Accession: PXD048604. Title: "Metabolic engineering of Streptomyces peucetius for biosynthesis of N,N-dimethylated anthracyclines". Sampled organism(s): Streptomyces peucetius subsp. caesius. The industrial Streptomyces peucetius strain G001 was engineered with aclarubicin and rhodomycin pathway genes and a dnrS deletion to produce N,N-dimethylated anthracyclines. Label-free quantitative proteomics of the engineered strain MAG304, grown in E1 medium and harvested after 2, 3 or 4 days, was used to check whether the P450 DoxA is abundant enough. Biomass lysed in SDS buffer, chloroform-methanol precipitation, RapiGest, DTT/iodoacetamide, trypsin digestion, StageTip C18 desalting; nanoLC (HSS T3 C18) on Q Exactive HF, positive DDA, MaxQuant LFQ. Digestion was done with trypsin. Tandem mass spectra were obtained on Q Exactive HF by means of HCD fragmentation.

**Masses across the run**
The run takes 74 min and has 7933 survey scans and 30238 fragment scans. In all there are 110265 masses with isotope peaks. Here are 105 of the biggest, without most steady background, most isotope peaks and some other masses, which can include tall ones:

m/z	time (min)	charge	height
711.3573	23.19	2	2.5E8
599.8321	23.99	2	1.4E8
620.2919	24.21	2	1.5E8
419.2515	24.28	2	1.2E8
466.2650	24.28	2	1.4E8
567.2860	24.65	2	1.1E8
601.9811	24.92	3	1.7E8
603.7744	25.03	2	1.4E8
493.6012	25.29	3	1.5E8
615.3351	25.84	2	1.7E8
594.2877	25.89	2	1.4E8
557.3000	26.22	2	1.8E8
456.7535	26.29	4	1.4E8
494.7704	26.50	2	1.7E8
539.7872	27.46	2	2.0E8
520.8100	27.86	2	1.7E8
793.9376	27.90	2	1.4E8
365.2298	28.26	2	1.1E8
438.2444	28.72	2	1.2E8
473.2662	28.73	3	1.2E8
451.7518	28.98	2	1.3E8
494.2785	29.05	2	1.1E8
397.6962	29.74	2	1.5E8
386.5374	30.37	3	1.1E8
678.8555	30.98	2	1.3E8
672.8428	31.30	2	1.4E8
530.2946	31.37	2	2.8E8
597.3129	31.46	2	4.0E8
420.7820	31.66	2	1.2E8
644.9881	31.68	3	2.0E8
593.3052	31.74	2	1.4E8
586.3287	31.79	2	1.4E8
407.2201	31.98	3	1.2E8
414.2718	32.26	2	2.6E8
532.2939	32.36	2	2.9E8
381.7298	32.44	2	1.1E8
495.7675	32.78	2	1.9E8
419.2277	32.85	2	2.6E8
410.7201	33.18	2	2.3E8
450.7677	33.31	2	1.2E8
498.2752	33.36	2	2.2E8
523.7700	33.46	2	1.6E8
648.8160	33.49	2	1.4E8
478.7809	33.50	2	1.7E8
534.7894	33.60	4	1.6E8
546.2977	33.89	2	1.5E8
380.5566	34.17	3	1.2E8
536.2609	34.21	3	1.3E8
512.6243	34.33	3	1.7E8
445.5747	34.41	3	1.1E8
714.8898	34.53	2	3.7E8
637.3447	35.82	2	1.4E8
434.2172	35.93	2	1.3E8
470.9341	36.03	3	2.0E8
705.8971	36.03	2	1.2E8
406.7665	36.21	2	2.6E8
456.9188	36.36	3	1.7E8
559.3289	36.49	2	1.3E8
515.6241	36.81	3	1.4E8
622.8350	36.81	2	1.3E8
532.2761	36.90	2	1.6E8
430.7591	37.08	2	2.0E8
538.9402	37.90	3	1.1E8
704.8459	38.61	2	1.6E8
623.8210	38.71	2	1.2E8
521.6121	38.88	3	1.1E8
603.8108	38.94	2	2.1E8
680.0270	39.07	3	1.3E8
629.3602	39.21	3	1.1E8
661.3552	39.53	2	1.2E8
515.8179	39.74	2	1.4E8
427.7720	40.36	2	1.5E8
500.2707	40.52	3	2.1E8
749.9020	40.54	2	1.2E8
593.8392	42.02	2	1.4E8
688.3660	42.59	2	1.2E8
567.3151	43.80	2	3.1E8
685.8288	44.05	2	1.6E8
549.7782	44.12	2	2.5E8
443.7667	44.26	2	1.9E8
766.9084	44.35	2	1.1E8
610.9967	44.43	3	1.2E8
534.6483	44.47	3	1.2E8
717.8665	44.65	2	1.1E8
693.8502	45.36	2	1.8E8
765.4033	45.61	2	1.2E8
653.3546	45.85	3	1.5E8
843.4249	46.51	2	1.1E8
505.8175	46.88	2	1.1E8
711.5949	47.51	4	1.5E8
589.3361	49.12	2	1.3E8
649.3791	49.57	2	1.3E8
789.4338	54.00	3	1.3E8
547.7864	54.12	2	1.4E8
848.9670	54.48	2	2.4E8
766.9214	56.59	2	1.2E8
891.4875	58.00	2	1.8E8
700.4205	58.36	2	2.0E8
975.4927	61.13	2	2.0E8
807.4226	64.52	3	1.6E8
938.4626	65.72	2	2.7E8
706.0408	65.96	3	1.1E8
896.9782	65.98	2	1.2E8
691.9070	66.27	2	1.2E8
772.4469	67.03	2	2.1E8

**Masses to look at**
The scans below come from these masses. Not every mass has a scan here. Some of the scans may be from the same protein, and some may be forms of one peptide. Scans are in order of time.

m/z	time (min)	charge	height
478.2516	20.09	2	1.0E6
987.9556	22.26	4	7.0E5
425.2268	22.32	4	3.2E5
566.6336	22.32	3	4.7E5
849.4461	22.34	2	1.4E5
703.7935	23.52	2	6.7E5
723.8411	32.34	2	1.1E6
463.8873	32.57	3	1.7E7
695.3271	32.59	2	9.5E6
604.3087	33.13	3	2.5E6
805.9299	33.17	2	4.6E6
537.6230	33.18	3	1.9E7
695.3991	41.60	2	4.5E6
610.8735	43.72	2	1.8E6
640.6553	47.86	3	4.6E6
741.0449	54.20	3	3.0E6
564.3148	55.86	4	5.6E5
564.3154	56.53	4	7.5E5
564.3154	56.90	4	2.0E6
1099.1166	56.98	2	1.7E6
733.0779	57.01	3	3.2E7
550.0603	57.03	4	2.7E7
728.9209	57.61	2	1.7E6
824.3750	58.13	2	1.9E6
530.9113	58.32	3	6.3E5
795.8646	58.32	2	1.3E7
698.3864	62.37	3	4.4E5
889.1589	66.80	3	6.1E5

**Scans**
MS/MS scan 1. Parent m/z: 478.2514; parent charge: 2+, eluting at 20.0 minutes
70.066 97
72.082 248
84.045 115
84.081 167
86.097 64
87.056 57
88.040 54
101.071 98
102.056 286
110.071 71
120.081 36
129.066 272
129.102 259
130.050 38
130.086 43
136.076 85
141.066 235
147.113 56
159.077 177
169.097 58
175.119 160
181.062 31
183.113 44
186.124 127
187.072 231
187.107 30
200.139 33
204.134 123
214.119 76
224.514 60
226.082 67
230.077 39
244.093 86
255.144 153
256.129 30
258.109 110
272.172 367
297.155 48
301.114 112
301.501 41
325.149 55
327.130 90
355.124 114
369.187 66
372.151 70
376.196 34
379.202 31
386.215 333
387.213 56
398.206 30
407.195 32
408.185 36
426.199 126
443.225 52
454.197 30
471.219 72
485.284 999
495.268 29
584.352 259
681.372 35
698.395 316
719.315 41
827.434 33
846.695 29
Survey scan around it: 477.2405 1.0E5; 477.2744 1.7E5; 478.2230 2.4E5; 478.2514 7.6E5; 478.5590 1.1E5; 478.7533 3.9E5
Assignments: 485.284: y(4) | 272.172: y(2) | 386.215: y(3) | 698.395: y(6) | 102.056: E immonium | 129.066: b(2) | 584.352: y(5) | 72.082: V immonium | 187.072: internal-GE | 159.077: internal-GE-CO | 175.119: y(1) | 255.144: y(2)-NH3 | 186.124: internal-NV-CO | 84.045: E-H2O immonium | 355.124: b(4)-NH3 | 301.114: internal-GEN | 258.109: b(3) | 101.071: a(2) | 70.066: P immonium | 244.093: internal-EN | 214.119: internal-NV | 471.219: b(5) | 372.151: b(4) | 226.082: internal-EN-H2O | 369.187: y(3)-NH3 | 87.056: N immonium | 443.225: a(5) | 681.372: y(6)-NH3 | 827.434: y(7) | 454.197: b(5)-NH3
Putative peptide: AGENVVNPR
Conf.: 99%
Other candidates: n/a

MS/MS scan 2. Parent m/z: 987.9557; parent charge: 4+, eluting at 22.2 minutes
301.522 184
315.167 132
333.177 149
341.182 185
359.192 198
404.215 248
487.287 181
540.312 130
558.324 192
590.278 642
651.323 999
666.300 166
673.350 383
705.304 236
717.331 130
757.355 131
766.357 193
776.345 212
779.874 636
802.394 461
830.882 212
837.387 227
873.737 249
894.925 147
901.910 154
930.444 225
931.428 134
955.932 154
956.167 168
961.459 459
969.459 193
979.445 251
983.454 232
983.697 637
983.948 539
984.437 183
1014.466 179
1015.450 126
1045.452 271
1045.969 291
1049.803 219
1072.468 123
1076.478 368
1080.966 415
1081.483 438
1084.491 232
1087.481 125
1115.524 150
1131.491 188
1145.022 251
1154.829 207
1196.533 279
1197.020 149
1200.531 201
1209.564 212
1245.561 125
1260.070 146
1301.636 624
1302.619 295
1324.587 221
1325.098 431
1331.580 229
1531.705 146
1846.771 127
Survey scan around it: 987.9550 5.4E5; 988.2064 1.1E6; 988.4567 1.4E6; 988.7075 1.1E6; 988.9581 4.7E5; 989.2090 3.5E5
Assignments: none made
Putative peptide: unidentified

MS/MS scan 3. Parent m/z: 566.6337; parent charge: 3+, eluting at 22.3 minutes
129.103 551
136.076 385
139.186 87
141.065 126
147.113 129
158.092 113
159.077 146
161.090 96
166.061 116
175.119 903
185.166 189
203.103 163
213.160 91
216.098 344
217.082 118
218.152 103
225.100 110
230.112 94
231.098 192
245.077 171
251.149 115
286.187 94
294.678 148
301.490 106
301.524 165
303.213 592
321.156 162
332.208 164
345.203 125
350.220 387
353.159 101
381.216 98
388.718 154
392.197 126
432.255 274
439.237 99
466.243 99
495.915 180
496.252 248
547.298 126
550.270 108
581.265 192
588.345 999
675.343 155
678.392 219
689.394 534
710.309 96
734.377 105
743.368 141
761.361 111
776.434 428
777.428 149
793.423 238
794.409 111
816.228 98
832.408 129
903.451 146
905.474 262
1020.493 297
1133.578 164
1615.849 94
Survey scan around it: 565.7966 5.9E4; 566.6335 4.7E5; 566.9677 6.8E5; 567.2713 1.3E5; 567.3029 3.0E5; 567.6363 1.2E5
Assignments: 588.345: y(5) | 175.119: y(1) | 303.213: y(2) | 689.394: y(6) | 776.434: y(7) | 350.220: b(3) | 216.098: internal-SQ | 1020.493: y(9) | 432.255: y(3) | 905.474: y(8) | 496.252: b(9)-H2O^2+ | 793.423: b(7) | 678.392: b(6) | 185.166: a(2) | 495.915: y(13)^3+ | 245.077: internal-DE | 1133.578: y(10) | 332.208: b(3)-H2O | 388.718: y(7)^2+ | 294.678: y(5)^2+ | 159.077: internal-TG | 743.368: y(13)^2+ | 141.065: internal-TG-H2O | 547.298: b(5)-H2O | 345.203: y(6)^2+ | 217.082: internal-ES | 251.149: internal-LH | 158.092: y(1)-NH3 | 225.100: internal-HS | 734.377: y(13)-H2O^2+ | 353.159: internal-HSQ | 466.243: internal-LHSQ | 286.187: y(2)-NH3 | 213.160: b(2)
Putative peptide: VLHSQIDESTGVEKR
Conf.: 99%
Other candidates: n/a

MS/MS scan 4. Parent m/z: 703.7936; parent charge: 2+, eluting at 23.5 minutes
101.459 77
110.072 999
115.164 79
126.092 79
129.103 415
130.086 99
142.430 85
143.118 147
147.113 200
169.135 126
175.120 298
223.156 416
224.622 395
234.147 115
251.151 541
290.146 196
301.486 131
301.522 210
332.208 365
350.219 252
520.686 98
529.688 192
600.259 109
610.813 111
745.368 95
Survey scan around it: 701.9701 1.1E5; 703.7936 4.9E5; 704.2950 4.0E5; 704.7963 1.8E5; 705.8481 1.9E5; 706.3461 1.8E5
Assignments: none made
Putative peptide: unidentified

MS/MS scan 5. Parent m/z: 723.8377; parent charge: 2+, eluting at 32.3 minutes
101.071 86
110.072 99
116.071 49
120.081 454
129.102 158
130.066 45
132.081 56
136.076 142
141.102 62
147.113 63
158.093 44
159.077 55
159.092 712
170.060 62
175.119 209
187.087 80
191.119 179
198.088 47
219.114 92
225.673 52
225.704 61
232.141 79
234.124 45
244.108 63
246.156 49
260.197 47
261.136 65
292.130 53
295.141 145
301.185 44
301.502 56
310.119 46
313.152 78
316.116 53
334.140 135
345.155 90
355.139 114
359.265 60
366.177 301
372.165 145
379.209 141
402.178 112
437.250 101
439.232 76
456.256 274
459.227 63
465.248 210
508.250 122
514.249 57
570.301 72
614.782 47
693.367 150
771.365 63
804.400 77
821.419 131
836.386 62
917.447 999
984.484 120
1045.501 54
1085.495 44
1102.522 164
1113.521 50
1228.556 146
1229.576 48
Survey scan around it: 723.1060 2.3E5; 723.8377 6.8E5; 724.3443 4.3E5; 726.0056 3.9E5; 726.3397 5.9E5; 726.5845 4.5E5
Assignments: 120.081: F immonium | 175.119: y(1) | 191.119: a(2) | 693.367: y(5) | 1228.556: y(9) | 136.076: Y immonium | 379.209: y(3) | 334.140: b(3) | 821.419: y(6) | 508.250: y(4) | 984.484: y(7) | 219.114: b(2) | 101.071: Q immonium | 232.141: y(2) | 804.400: y(6)-NH3 | 316.116: internal-ADE | 1113.521: y(8) | 614.782: y(9)^2+ | 158.093: y(1)-NH3
Putative peptide: FADEYQK(+57.02)EFGR
Conf.: 75%
Other candidates: none of these 25%

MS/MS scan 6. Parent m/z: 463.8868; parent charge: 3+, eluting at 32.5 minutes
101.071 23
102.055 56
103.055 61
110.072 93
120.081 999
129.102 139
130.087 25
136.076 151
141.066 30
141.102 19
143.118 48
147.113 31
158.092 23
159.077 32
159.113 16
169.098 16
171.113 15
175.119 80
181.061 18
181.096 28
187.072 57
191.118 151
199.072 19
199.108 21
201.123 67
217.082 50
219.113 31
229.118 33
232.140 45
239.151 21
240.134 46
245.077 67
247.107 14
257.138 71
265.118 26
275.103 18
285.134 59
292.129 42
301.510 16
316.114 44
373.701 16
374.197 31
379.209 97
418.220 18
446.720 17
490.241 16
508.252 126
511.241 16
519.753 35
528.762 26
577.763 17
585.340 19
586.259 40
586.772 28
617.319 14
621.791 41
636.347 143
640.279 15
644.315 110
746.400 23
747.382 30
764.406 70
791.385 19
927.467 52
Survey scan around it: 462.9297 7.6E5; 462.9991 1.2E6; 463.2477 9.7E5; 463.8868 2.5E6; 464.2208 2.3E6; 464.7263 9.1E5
Assignments: 120.081: F immonium | 191.118: a(2) | 136.076: Y immonium | 636.347: y(5) | 508.252: y(4) | 379.209: y(3) | 175.119: y(1) | 764.406: y(6) | 245.077: internal-DE | 187.072: internal-AD | 102.055: E immonium | 927.467: y(7) | 217.082: internal-DE-CO | 232.140: y(2) | 316.114: internal-ADE | 292.129: internal-YQ | 621.791: y(10)^2+ | 519.753: y(8)-H2O^2+ | 159.077: internal-AD-CO | 219.113: b(2) | 374.197: y(6)-NH3^2+ | 747.382: y(6)-NH3 | 528.762: y(8)^2+ | 101.071: Q immonium | 746.400: y(6)-H2O | 158.092: y(1)-NH3 | 577.763: y(9)-NH3^2+ | 490.241: y(4)-H2O | 373.701: y(6)-H2O^2+
Putative peptide: FADEYQKEFGR
Conf.: 99%
Other candidates: n/a

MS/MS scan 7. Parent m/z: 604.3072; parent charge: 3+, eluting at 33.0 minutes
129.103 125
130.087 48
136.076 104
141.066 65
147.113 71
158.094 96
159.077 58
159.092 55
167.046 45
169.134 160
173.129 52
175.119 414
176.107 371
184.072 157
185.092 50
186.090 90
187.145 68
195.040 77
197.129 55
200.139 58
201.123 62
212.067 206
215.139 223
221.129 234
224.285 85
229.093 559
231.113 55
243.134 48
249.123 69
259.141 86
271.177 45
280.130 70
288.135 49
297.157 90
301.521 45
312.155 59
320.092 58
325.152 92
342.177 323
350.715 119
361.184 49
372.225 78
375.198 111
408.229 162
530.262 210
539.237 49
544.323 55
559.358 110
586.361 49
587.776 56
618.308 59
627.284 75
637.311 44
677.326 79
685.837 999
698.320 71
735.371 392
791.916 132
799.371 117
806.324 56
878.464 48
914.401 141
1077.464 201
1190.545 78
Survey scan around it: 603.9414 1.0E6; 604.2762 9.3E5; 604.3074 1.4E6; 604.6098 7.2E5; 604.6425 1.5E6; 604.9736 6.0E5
Assignments: 685.837: y(12)^2+ | 229.093: b(2) | 175.119: y(1) | 735.371: y(13)^2+ | 342.177: b(3) | 530.262: y(9)^2+ | 212.067: b(2)-NH3 | 408.229: y(7)^2+ | 169.134: internal-VP-CO | 791.916: y(14)^2+ | 350.715: y(6)^2+ | 158.094: y(1)-NH3 | 325.152: b(3)-NH3 | 186.090: internal-NA | 677.326: y(12)-NH3^2+ | 312.155: internal-PVD | 587.776: y(10)^2+ | 197.129: internal-VP | 544.323: y(5) | 637.311: y(11)^2+
Putative peptide: NNIVPVDEDDRNAIAR
Conf.: 99%
Other candidates: n/a
Probably mixed in: FTGEGGALYDTAHDAER (3+, m/z 603.94): 249.123: b(2) | 375.198: y(3) | 627.284: y(5) | 698.320: y(6) | 799.371: y(7) | 914.401: y(8) | 1077.464: y(9) | 1190.545: y(10)

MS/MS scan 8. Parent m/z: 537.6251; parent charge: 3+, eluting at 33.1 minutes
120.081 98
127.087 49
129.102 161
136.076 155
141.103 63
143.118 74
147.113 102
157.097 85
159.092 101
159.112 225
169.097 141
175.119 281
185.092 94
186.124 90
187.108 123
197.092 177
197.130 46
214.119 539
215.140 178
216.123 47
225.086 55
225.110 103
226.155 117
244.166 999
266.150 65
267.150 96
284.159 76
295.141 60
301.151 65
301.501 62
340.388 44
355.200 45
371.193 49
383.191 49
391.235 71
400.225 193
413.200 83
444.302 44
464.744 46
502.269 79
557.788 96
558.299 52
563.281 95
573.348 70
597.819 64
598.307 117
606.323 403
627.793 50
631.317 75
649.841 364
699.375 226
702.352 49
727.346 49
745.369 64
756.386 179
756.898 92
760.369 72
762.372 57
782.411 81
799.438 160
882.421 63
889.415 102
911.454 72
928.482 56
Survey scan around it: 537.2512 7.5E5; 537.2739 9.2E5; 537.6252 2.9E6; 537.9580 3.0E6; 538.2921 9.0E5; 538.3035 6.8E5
Assignments: 214.119: b(2) | 606.323: y(10)^2+ | 649.841: y(11)^2+ | 175.119: y(1) | 699.375: y(12)^2+ | 159.112: internal-VS-CO | 400.225: b(4) | 756.386: y(13)^2+ | 197.092: b(2)-NH3 | 799.438: y(6) | 169.097: internal-VS-H2O | 187.108: internal-VS | 557.788: y(9)^2+ | 185.092: internal-SP | 186.124: a(2) | 157.097: internal-SP-CO | 413.200: internal-PSVE | 782.411: y(6)-NH3 | 284.159: internal-VSP | 911.454: y(7)-NH3 | 573.348: y(4) | 266.150: internal-VSP-H2O | 301.151: internal-NVS | 597.819: y(10)-NH3^2+ | 928.482: y(7) | 383.191: b(4)-NH3 | 371.193: internal-VSPS | 464.744: y(7)^2+ | 444.302: y(3)
Putative peptide: VNVSPSVEPEELRR
Conf.: 99%
Other candidates: n/a

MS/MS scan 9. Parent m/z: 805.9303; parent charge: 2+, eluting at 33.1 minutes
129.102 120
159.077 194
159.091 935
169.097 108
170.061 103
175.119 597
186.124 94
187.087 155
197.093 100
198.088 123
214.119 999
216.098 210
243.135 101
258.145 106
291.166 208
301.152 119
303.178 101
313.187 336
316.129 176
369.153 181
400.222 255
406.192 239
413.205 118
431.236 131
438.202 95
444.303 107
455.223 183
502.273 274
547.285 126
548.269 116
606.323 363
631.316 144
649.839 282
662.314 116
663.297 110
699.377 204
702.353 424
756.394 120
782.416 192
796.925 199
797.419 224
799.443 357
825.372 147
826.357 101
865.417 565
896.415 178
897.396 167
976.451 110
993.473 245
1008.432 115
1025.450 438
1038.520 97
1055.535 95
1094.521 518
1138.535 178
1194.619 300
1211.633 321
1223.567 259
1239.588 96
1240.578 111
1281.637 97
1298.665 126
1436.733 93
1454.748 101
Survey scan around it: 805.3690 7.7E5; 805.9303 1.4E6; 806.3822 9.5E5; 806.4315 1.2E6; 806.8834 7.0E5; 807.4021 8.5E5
Same neutral mass as scan 8, at another charge and at about the same time. The peaks in common include that scan's b(4), y(1), y(3), y(6), y(10)^2+, y(11)^2+, y(12)^2+ and y(13)^2+.
Assignments: 214.119: b(2) | 175.119: y(1) | 606.323: y(10)^2+ | 799.443: y(6) | 313.187: b(3) | 1211.633: y(10) | 1194.619: y(10)-NH3 | 649.839: y(11)^2+ | 400.222: b(4) | 797.419: precursor-NH3^2+ | 699.377: y(12)^2+ | 796.925: precursor-H2O^2+ | 782.416: y(6)-NH3 | 1298.665: y(11) | 756.394: y(13)^2+ | 301.152: internal-NVS | 413.205: internal-PSVE | 444.303: y(3) | 197.093: b(2)-NH3 | 1038.520: b(10) | 1281.637: y(11)-NH3 | 186.124: a(2) | 1436.733: b(13)
Putative peptide: VNVSPSVEPEELRR
Conf.: 99%
Other candidates: n/a
Probably mixed in: EAWETQYAEAQQR (2+, m/z 805.37): 303.178: y(2) | 431.236: y(3) | 502.273: y(4) | 631.316: y(5) | 702.353: y(6) | 865.417: y(7) | 993.473: y(8) | 1094.521: y(9) | 1223.567: y(10)

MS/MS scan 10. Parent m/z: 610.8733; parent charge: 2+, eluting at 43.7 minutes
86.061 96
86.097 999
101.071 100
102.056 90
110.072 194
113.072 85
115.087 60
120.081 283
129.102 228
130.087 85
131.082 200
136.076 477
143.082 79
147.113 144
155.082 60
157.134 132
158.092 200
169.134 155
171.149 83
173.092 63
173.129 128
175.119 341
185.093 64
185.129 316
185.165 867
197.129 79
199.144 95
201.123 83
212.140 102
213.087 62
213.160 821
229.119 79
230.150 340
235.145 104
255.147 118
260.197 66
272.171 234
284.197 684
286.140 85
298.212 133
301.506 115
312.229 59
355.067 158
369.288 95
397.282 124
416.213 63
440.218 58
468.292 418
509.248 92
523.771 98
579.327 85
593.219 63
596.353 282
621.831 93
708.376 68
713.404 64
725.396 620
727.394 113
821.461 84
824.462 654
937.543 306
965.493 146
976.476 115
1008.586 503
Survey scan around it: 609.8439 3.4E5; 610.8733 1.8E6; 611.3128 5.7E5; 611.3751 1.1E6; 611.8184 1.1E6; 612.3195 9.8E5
Assignments: 86.097: L/I immonium | 185.165: a(2) | 213.160: b(2) | 284.197: b(3) | 824.462: y(7) | 725.396: y(6) | 1008.586: y(9) | 468.292: y(4) | 175.119: y(1) | 185.129: internal-LA | 937.543: y(8) | 596.353: y(5) | 272.171: y(2) | 158.092: y(1)-NH3 | 169.134: internal-PV-CO | 298.212: internal-LAL | 157.134: internal-LA-CO | 397.282: b(4) | 255.147: y(2)-NH3 | 101.071: Q immonium | 369.288: a(4) | 102.056: E immonium | 579.327: y(5)-NH3 | 201.123: internal-VE-CO | 197.129: internal-PV | 229.119: internal-VE | 708.376: y(6)-NH3
Putative peptide: VLALVEQPVPR
Conf.: 99%
Other candidates: n/a
From: Uncharacterized protein (OGH68_06425, A0ABY6I2D6)

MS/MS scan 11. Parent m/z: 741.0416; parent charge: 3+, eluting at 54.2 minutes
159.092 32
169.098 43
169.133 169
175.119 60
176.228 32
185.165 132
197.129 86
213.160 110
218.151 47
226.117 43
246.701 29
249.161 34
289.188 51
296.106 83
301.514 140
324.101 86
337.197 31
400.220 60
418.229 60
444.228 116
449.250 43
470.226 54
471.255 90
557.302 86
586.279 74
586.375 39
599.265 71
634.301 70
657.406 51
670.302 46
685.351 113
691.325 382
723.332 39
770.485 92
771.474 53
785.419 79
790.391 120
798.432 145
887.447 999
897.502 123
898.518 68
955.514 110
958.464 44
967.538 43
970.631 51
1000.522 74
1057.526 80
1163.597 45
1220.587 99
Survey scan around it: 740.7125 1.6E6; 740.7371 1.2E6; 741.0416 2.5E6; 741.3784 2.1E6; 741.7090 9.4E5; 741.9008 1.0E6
Assignments: 887.447: y(9) | 691.325: y(7) | 169.133: internal-PV-CO | 798.432: b(7) | 185.165: internal-VL-CO | 897.502: b(8) | 790.391: y(8) | 444.228: y(9)^2+ | 685.351: b(6) | 213.160: internal-VL | 1220.587: b(10) | 471.255: b(4) | 197.129: internal-PV | 324.101: internal-C(+57.02)Y | 296.106: internal-C(+57.02)Y-CO | 1057.526: b(9) | 586.279: b(5) | 1000.522: y(10) | 599.265: internal-PVGSEE | 634.301: y(6) | 418.229: y(4) | 400.220: y(4)-H2O | 470.226: internal-PVGSE | 289.188: y(3) | 218.151: y(2) | 1163.597: y(11) | 449.250: b(8)^2+ | 226.117: b(2)-H2O
Putative peptide: DKQVDVLVC(+57.02)YLPVGSEEAAK isolated at M+1
Conf.: 90%
Other candidates: n/a

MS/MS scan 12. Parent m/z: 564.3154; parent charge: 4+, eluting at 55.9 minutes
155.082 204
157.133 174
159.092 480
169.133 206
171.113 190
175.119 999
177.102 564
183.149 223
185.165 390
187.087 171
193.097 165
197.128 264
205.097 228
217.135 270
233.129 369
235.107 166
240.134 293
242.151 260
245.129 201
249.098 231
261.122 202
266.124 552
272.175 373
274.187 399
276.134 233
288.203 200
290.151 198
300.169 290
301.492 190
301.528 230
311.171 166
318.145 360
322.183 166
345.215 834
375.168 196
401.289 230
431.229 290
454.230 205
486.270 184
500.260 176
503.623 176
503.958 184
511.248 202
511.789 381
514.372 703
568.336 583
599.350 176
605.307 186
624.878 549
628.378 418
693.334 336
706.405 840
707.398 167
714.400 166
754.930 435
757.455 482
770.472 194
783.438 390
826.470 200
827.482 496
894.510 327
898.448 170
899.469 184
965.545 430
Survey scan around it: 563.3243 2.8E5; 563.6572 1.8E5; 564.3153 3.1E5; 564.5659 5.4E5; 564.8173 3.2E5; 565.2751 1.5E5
Assignments: 175.119: y(1) | 706.405: y(11)^2+ | 514.372: y(4) | 568.336: y(9)^2+ | 624.878: y(10)^2+ | 757.455: y(6) | 754.930: y(12)^2+ | 783.438: y(13)^2+ | 511.789: y(8)^2+ | 318.145: internal-GPY | 240.134: b(2)-NH3 | 431.229: internal-GPYL | 276.134: internal-FAG | 401.289: y(3) | 454.230: b(4)-NH3 | 288.203: y(2) | 503.958: y(12)^3+ M+1 | 503.623: y(12)^3+
Putative peptide: QKVDFAGPYLLAH(+57.02)QDLLIR
Conf.: 55%
Other candidates: none of these 45%

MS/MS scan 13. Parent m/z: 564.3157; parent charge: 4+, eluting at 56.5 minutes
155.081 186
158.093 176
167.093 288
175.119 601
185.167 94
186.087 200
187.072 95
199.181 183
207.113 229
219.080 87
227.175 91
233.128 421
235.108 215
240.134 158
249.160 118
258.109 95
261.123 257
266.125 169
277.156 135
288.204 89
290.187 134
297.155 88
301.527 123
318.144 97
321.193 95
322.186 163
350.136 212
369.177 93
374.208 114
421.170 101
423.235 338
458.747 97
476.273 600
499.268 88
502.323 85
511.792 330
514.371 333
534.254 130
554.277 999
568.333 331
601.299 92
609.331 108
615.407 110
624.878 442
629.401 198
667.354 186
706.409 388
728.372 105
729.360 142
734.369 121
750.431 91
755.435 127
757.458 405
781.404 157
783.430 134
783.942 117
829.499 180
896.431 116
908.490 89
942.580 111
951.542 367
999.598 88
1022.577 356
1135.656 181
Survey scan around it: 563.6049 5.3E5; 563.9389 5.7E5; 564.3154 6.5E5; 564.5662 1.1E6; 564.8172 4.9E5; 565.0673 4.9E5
Assignments: 175.119: y(1) | 476.273: y(7)^2+ | 624.878: y(10)^2+ | 233.128: internal-PY-CO | 757.458: y(6) | 706.409: y(11)^2+ | 951.542: y(7) | 1022.577: y(8) | 514.371: y(4) | 568.333: y(9)^2+ | 511.792: y(8)^2+ | 261.123: internal-PY | 629.401: y(5) | 155.081: internal-GP | 199.181: internal-LL-CO | 1135.656: y(9) | 158.093: y(1)-NH3 | 266.125: internal-AH(+57.02) | 240.134: b(2)-NH3 | 729.360: b(7)-NH3 | 277.156: internal-YL | 249.160: internal-YL-CO | 374.208: internal-PYL | 728.372: b(7)-H2O | 318.144: internal-GPY | 601.299: b(5)-NH3 | 227.175: internal-LL | 288.204: y(2)
Putative peptide: QKVDFAGPYLLAH(+57.02)QDLLIR
Conf.: 90%
Other candidates: n/a

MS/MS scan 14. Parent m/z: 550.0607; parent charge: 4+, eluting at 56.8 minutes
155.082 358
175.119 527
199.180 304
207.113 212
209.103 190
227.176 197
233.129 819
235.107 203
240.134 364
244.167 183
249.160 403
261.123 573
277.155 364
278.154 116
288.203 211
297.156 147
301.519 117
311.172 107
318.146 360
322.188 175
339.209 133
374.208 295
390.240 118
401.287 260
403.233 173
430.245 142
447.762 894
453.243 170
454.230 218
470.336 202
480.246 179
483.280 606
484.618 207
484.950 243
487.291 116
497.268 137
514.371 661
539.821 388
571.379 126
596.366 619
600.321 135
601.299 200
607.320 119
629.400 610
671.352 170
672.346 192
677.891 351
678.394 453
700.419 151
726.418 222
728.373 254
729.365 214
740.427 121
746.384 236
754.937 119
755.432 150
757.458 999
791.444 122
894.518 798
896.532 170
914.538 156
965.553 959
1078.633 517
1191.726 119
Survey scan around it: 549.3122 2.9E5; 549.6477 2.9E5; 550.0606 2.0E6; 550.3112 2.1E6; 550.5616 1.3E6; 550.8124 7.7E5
Relative to scan 13, this peptide measures about 57.02 Da lighter. The peaks in common include scan 13's y(1), y(2), y(4), y(5) and y(6). Shifted by that mass, divided by the ion's charge: that scan's y(7) to 894.518, y(7)^2+ to 447.762, y(8) to 965.553, y(8)^2+ to 483.280, y(9) to 1078.633.
Assignments: 757.458: y(6) | 965.553: y(8) | 447.762: y(7)^2+ | 233.129: internal-PY-CO | 894.518: y(7) | 514.371: y(4) | 596.366: y(10)^2+ | 629.400: y(5) | 483.280: y(8)^2+ | 261.123: internal-PY | 175.119: y(1) | 1078.633: y(9) | 678.394: y(11)^2+ M+1 | 249.160: internal-YL-CO | 539.821: y(9)^2+ | 240.134: b(2)-NH3 | 277.155: internal-YL | 318.146: internal-GPY | 155.082: internal-GP | 677.891: y(11)^2+ | 199.180: internal-LL-CO | 374.208: internal-PYL | 401.287: y(3) | 728.373: b(7)-H2O | 484.950: y(12)^3+ M+1 | 746.384: b(7) | 726.418: y(12)^2+ | 454.230: b(4)-NH3 | 729.365: b(7)-NH3 | 288.203: y(2) | 484.618: y(12)^3+ | 601.299: b(5)-NH3 | 227.176: internal-LL | 209.103: internal-AH | 322.188: internal-LAH | 671.352: b(6)-H2O | 453.243: b(4)-H2O | 755.432: y(13)^2+ M+1 | 600.321: b(5)-H2O | 740.427: y(6)-NH3 | 754.937: y(13)^2+ | 1191.726: y(10) | 390.240: internal-YLL | 487.291: internal-PYLL
Putative peptide: QKVDFAGPYLLAHQDLLIR
Conf.: 99%
Other candidates: n/a

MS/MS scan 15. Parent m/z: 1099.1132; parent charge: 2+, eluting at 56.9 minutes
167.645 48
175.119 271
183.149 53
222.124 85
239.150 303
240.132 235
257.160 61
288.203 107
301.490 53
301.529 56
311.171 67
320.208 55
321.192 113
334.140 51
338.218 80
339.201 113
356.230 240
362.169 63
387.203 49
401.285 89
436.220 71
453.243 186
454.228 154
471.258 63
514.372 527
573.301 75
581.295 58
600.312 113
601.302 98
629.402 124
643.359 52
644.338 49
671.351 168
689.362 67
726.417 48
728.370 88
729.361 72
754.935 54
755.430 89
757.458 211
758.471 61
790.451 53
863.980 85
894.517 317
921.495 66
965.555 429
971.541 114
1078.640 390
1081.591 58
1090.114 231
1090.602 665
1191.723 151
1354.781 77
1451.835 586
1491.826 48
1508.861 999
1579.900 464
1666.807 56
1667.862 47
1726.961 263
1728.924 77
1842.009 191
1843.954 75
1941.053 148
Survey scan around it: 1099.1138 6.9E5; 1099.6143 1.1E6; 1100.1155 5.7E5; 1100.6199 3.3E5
Same neutral mass as scan 14, at another charge and at about the same time. Shared peaks include scan 14's y(5), y(6), y(7), y(8), y(9), y(10), y(12)^2+ and y(13)^2+.
Assignments: 1508.861: y(13) | 1090.602: precursor-NH3^2+ | 1451.835: y(12) | 514.372: y(4) | 1579.900: y(14) | 965.555: y(8) | 1078.640: y(9) | 894.517: y(7) | 239.150: b(2)-H2O | 175.119: y(1) | 1726.961: y(15) | 356.230: b(3) | 240.132: b(2)-NH3 | 1090.114: precursor-H2O^2+ | 757.458: y(6) | 1842.009: y(16) | 453.243: b(4)-H2O | 671.351: b(6)-H2O | 454.228: b(4)-NH3 | 1191.723: y(10) | 1941.053: y(17) | 629.402: y(5) | 339.201: b(3)-NH3 | 600.312: b(5)-H2O | 288.203: y(2) | 601.302: b(5)-NH3 | 401.285: y(3) | 755.430: y(13)^2+ M+1 | 728.370: b(7)-H2O | 863.980: y(15)^2+ | 338.218: b(3)-H2O | 1354.781: y(11) | 729.361: b(7)-NH3 | 689.362: b(6) | 921.495: y(16)^2+ | 362.169: internal-VDF | 471.258: b(4) | 257.160: b(2) | 1666.807: b(15)-NH3 | 754.935: y(13)^2+ | 790.451: y(14)^2+ | 643.359: b(12)-H2O^2+ | 334.140: internal-DFA | 726.417: y(12)^2+ | 1491.826: y(13)-NH3
Putative peptide: QKVDFAGPYLLAHQDLLIR
Conf.: 99%
Other candidates: n/a

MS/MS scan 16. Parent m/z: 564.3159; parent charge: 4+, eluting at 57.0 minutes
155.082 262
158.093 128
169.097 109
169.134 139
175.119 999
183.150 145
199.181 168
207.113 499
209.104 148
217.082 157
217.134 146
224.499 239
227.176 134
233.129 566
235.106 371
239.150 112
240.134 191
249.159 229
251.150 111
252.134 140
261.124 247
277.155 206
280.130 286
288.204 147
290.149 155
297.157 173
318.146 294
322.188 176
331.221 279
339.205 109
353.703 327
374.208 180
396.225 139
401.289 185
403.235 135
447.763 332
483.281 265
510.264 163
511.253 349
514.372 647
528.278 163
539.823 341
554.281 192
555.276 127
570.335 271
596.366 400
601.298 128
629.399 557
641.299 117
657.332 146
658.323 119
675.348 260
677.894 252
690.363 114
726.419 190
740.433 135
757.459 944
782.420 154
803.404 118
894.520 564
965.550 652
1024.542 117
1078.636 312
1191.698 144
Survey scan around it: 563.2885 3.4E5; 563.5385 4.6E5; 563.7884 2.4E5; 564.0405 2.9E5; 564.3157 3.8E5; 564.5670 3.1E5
Assignments: 175.119: y(1) | 757.459: y(6) | 965.550: y(8) | 514.372: y(4) | 233.129: internal-PY-CO | 894.520: y(7) | 629.399: y(5) | 596.366: y(10)^2+ | 511.253: b(4)-NH3 | 539.823: y(9)^2+ | 447.763: y(7)^2+ | 1078.636: y(9) | 318.146: internal-GPY | 483.281: y(8)^2+ | 155.082: internal-GP | 675.348: b(5) | 677.894: y(11)^2+ | 261.124: internal-PY | 249.159: internal-YL-CO | 277.155: internal-YL | 240.134: b(2)-NH3 | 726.419: y(12)^2+ | 401.289: y(3) | 374.208: internal-PYL | 322.188: internal-LAH | 199.181: internal-LL-CO | 510.264: b(4)-H2O | 528.278: b(4) | 209.104: internal-AH | 288.204: y(2) | 657.332: b(5)-H2O | 740.433: y(6)-NH3 | 227.176: internal-LL | 158.093: y(1)-NH3 | 658.323: b(5)-NH3 | 803.404: b(7) | 239.150: b(2)-H2O | 339.205: b(3)-NH3
Putative peptide: QKVD(+57.02)FAGPYLLAHQDLLIR
Conf.: 30%
Other candidates: (+57.02)-QKVDFAGPYLLAHQDLLIR 20%; QK(+57.02)VDFAGPYLLAHQDLLIR 15%; none of these 35%
These differ only in where the modification sits.

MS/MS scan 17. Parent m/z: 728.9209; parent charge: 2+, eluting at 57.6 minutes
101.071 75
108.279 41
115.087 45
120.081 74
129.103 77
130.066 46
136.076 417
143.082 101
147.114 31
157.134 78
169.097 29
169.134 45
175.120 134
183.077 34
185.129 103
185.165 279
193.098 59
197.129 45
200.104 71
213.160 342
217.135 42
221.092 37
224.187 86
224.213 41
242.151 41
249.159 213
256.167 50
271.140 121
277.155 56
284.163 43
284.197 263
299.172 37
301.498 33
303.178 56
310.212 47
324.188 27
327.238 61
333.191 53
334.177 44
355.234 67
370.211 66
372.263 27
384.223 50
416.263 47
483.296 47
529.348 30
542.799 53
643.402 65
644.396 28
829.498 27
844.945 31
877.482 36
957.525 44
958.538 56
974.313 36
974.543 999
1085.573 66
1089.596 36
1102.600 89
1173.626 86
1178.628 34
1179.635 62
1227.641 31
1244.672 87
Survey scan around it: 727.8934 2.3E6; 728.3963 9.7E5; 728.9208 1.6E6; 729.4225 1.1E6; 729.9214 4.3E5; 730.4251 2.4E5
Assignments: 974.543: y(9) | 213.160: b(2) | 185.165: a(2) | 284.197: b(3) | 175.120: y(1) | 271.140: internal-AAQ | 185.129: internal-LA | 143.082: internal-AA | 1102.600: y(10) | 1244.672: y(12) | 1173.626: y(11) | 157.134: internal-LA-CO | 101.071: Q immonium | 120.081: F immonium | 200.104: internal-AQ | 355.234: b(4) | 1085.573: y(10)-NH3 | 327.238: a(4) | 303.178: y(3) | 542.799: y(10)-H2O^2+ | 384.223: internal-LAAQ | 256.167: internal-LAA | 416.263: y(4) | 483.296: b(5) | 115.087: internal-AA-CO | 957.525: y(9)-NH3 | 242.151: internal-LGA | 877.482: y(8) | 1227.641: y(12)-NH3 | 529.348: y(5)
Putative peptide: VLAAQPFSNLLGAR
Conf.: 99%
Other candidates: n/a

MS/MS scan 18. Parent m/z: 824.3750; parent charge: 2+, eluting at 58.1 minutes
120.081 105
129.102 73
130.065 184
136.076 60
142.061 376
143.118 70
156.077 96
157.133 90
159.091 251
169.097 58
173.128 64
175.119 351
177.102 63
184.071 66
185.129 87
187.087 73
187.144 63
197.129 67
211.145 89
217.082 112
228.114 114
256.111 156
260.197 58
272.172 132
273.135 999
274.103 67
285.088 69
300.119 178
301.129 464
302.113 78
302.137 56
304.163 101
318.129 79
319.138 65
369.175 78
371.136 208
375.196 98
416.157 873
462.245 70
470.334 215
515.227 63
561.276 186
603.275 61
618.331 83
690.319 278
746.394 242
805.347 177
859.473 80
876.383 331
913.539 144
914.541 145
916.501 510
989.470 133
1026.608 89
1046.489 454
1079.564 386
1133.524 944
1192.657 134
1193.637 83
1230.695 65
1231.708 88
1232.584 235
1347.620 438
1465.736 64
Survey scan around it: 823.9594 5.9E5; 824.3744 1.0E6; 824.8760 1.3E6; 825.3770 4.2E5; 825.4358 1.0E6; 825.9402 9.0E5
Assignments: 273.135: a(2) | 1133.524: y(10) | 416.157: b(3) | 301.129: b(2) | 1046.489: y(9) | 1347.620: y(12) | 175.119: y(1) | 876.383: y(7) | 690.319: y(5) | 159.091: W immonium | 1232.584: y(11) | 561.276: y(4) | 805.347: y(6) | 989.470: y(8) | 304.163: y(2) | 375.196: y(3) | 157.133: internal-LA-CO | 185.129: internal-LA | 302.113: internal-WD | 515.227: b(4) | 302.137: internal-DVS
Putative peptide: (+57.02)-GWDVSGLADEWAER
Conf.: 70%
Other candidates: none of these 30%

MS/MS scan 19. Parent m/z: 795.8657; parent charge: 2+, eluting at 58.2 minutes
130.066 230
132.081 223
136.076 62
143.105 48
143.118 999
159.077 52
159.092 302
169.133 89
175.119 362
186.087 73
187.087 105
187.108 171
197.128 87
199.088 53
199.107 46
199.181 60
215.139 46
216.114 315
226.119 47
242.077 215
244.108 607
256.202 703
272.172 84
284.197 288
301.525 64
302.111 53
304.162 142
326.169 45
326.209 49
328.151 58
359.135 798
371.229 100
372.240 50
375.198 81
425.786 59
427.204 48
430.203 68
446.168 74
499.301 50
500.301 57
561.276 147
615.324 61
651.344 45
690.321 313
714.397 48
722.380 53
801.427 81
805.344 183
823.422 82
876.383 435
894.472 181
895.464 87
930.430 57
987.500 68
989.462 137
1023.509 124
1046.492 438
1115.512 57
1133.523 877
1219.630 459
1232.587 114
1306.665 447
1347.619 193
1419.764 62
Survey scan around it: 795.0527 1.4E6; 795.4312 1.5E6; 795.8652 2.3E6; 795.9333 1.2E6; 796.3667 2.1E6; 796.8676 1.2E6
Assignments: 1133.523: y(10) | 359.135: b(3) | 244.108: b(2) | 1046.492: y(9) | 876.383: y(7) | 175.119: y(1) | 216.114: a(2) | 690.321: y(5) | 159.092: W immonium | 1347.619: y(12) | 805.344: y(6) | 187.108: internal-VS | 561.276: y(4) | 304.162: y(2) | 989.462: y(8) | 1232.587: y(11) | 375.198: y(3) | 1115.512: y(10)-H2O
Putative peptide: GWDVSGLADEWAER
Conf.: 99%
Other candidates: n/a

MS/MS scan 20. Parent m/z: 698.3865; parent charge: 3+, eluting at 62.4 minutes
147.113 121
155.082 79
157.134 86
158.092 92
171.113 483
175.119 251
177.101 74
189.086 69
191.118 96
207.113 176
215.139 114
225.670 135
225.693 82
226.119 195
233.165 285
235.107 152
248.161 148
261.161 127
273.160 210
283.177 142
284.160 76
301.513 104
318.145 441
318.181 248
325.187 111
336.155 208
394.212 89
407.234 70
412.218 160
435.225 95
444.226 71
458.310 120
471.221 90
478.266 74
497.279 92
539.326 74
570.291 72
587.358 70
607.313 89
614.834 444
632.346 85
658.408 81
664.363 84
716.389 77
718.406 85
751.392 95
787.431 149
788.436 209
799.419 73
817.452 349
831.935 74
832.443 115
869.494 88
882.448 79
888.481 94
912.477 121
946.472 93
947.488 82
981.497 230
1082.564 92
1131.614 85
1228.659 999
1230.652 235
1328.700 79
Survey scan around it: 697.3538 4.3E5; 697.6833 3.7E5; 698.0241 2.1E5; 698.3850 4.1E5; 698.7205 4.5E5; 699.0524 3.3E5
Assignments: 1228.659: y(11) | 171.113: b(2) | 614.834: y(11)^2+ | 318.145: internal-TSF-H2O | 817.452: y(7) | 318.181: b(3) | 336.155: internal-TSF | 412.218: internal-PGKE | 248.161: y(2) | 283.177: internal-PGK | 147.113: y(1) | 832.443: y(15)^2+ M+1 | 435.225: internal-TSFV | 888.481: y(16)^2+ | 607.313: y(5) | 1131.614: y(10) | 664.363: y(12)^2+ | 478.266: y(4) | 831.935: y(15)^2+ | 570.291: internal-PLEMV
Putative peptide: VAFLTSFVPGKEPLEMVTK
Conf.: 99%
Other candidates: n/a

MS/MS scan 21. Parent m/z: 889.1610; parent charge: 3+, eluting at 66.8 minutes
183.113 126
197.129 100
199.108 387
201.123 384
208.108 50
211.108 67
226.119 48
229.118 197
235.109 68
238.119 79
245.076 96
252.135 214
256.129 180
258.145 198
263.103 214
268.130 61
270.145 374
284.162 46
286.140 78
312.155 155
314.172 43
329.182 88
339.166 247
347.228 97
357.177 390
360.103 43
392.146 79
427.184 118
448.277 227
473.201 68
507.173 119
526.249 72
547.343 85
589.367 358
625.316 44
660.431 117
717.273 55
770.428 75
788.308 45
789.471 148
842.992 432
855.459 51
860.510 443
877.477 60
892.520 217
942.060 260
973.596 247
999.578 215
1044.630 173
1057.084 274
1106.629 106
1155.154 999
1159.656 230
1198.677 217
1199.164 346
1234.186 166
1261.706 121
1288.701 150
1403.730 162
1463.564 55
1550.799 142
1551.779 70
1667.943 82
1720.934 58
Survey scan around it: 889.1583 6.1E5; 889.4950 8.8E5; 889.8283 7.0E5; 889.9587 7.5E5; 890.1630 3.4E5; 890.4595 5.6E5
Assignments: 1155.154: y(21)^2+ | 842.992: y(15)^2+ | 357.177: b(4) | 199.108: b(2) | 201.123: internal-TV | 270.145: b(3) | 589.367: y(5) | 1057.084: y(19)^2+ | 942.060: y(17)^2+ | 339.166: b(4)-H2O | 1198.677: y(22)^2+ | 892.520: y(16)^2+ | 999.578: y(18)^2+ | 263.103: internal-FD | 252.135: b(3)-H2O | 229.118: internal-DL | 256.129: internal-PAS | 1234.186: y(23)^2+ | 312.155: internal-PVD | 183.113: internal-TV-H2O | 1261.706: y(11) | 427.184: internal-PVDD | 1106.629: y(20)^2+ | 197.129: internal-PV | 329.182: a(4) | 1667.943: y(15)-NH3 | 238.119: internal-PAS-H2O | 526.249: internal-PVDDV | 235.109: internal-FD-CO | 284.162: internal-SPV | 625.316: internal-PVDDVV | 314.172: internal-DVV
Putative peptide: TPASPVDDVVPAVRPITVFDLLTSR
Conf.: 90%
Other candidates: n/a

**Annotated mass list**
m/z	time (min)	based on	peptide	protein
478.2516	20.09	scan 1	AGENVVNPR	-
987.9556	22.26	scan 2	not assigned	-
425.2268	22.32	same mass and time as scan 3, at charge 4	VLHSQIDESTGVEKR	-
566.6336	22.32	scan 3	VLHSQIDESTGVEKR	-
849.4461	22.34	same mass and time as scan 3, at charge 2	VLHSQIDESTGVEKR	-
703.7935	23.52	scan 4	not assigned	-
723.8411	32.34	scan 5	FADEYQK(+57.02)EFGR (uncertain)	-
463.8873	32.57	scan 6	FADEYQKEFGR	-
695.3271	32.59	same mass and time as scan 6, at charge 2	FADEYQKEFGR	-
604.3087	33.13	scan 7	NNIVPVDEDDRNAIAR	-
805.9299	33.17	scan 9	VNVSPSVEPEELRR	-
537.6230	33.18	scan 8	VNVSPSVEPEELRR	-
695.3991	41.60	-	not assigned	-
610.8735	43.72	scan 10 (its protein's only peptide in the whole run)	VLALVEQPVPR	Uncharacterized protein (A0ABY6I2D6) (rests on one peptide)
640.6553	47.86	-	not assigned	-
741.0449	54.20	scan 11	DKQVDVLVC(+57.02)YLPVGSEEAAK isolated at M+1	-
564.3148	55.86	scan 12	QKVDFAGPYLLAH(+57.02)QDLLIR (uncertain)	-
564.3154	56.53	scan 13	QKVDFAGPYLLAH(+57.02)QDLLIR	-
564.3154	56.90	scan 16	QKVD(+57.02)FAGPYLLAHQDLLIR (only a guess)	-
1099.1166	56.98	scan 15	QKVDFAGPYLLAHQDLLIR	-
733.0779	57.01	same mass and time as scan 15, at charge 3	QKVDFAGPYLLAHQDLLIR	-
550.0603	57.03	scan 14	QKVDFAGPYLLAHQDLLIR	-
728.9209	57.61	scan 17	VLAAQPFSNLLGAR	-
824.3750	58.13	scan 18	(+57.02)-GWDVSGLADEWAER (uncertain)	-
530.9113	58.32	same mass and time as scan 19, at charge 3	GWDVSGLADEWAER	-
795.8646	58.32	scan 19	GWDVSGLADEWAER	-
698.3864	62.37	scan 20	VAFLTSFVPGKEPLEMVTK	-
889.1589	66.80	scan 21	TPASPVDDVVPAVRPITVFDLLTSR	-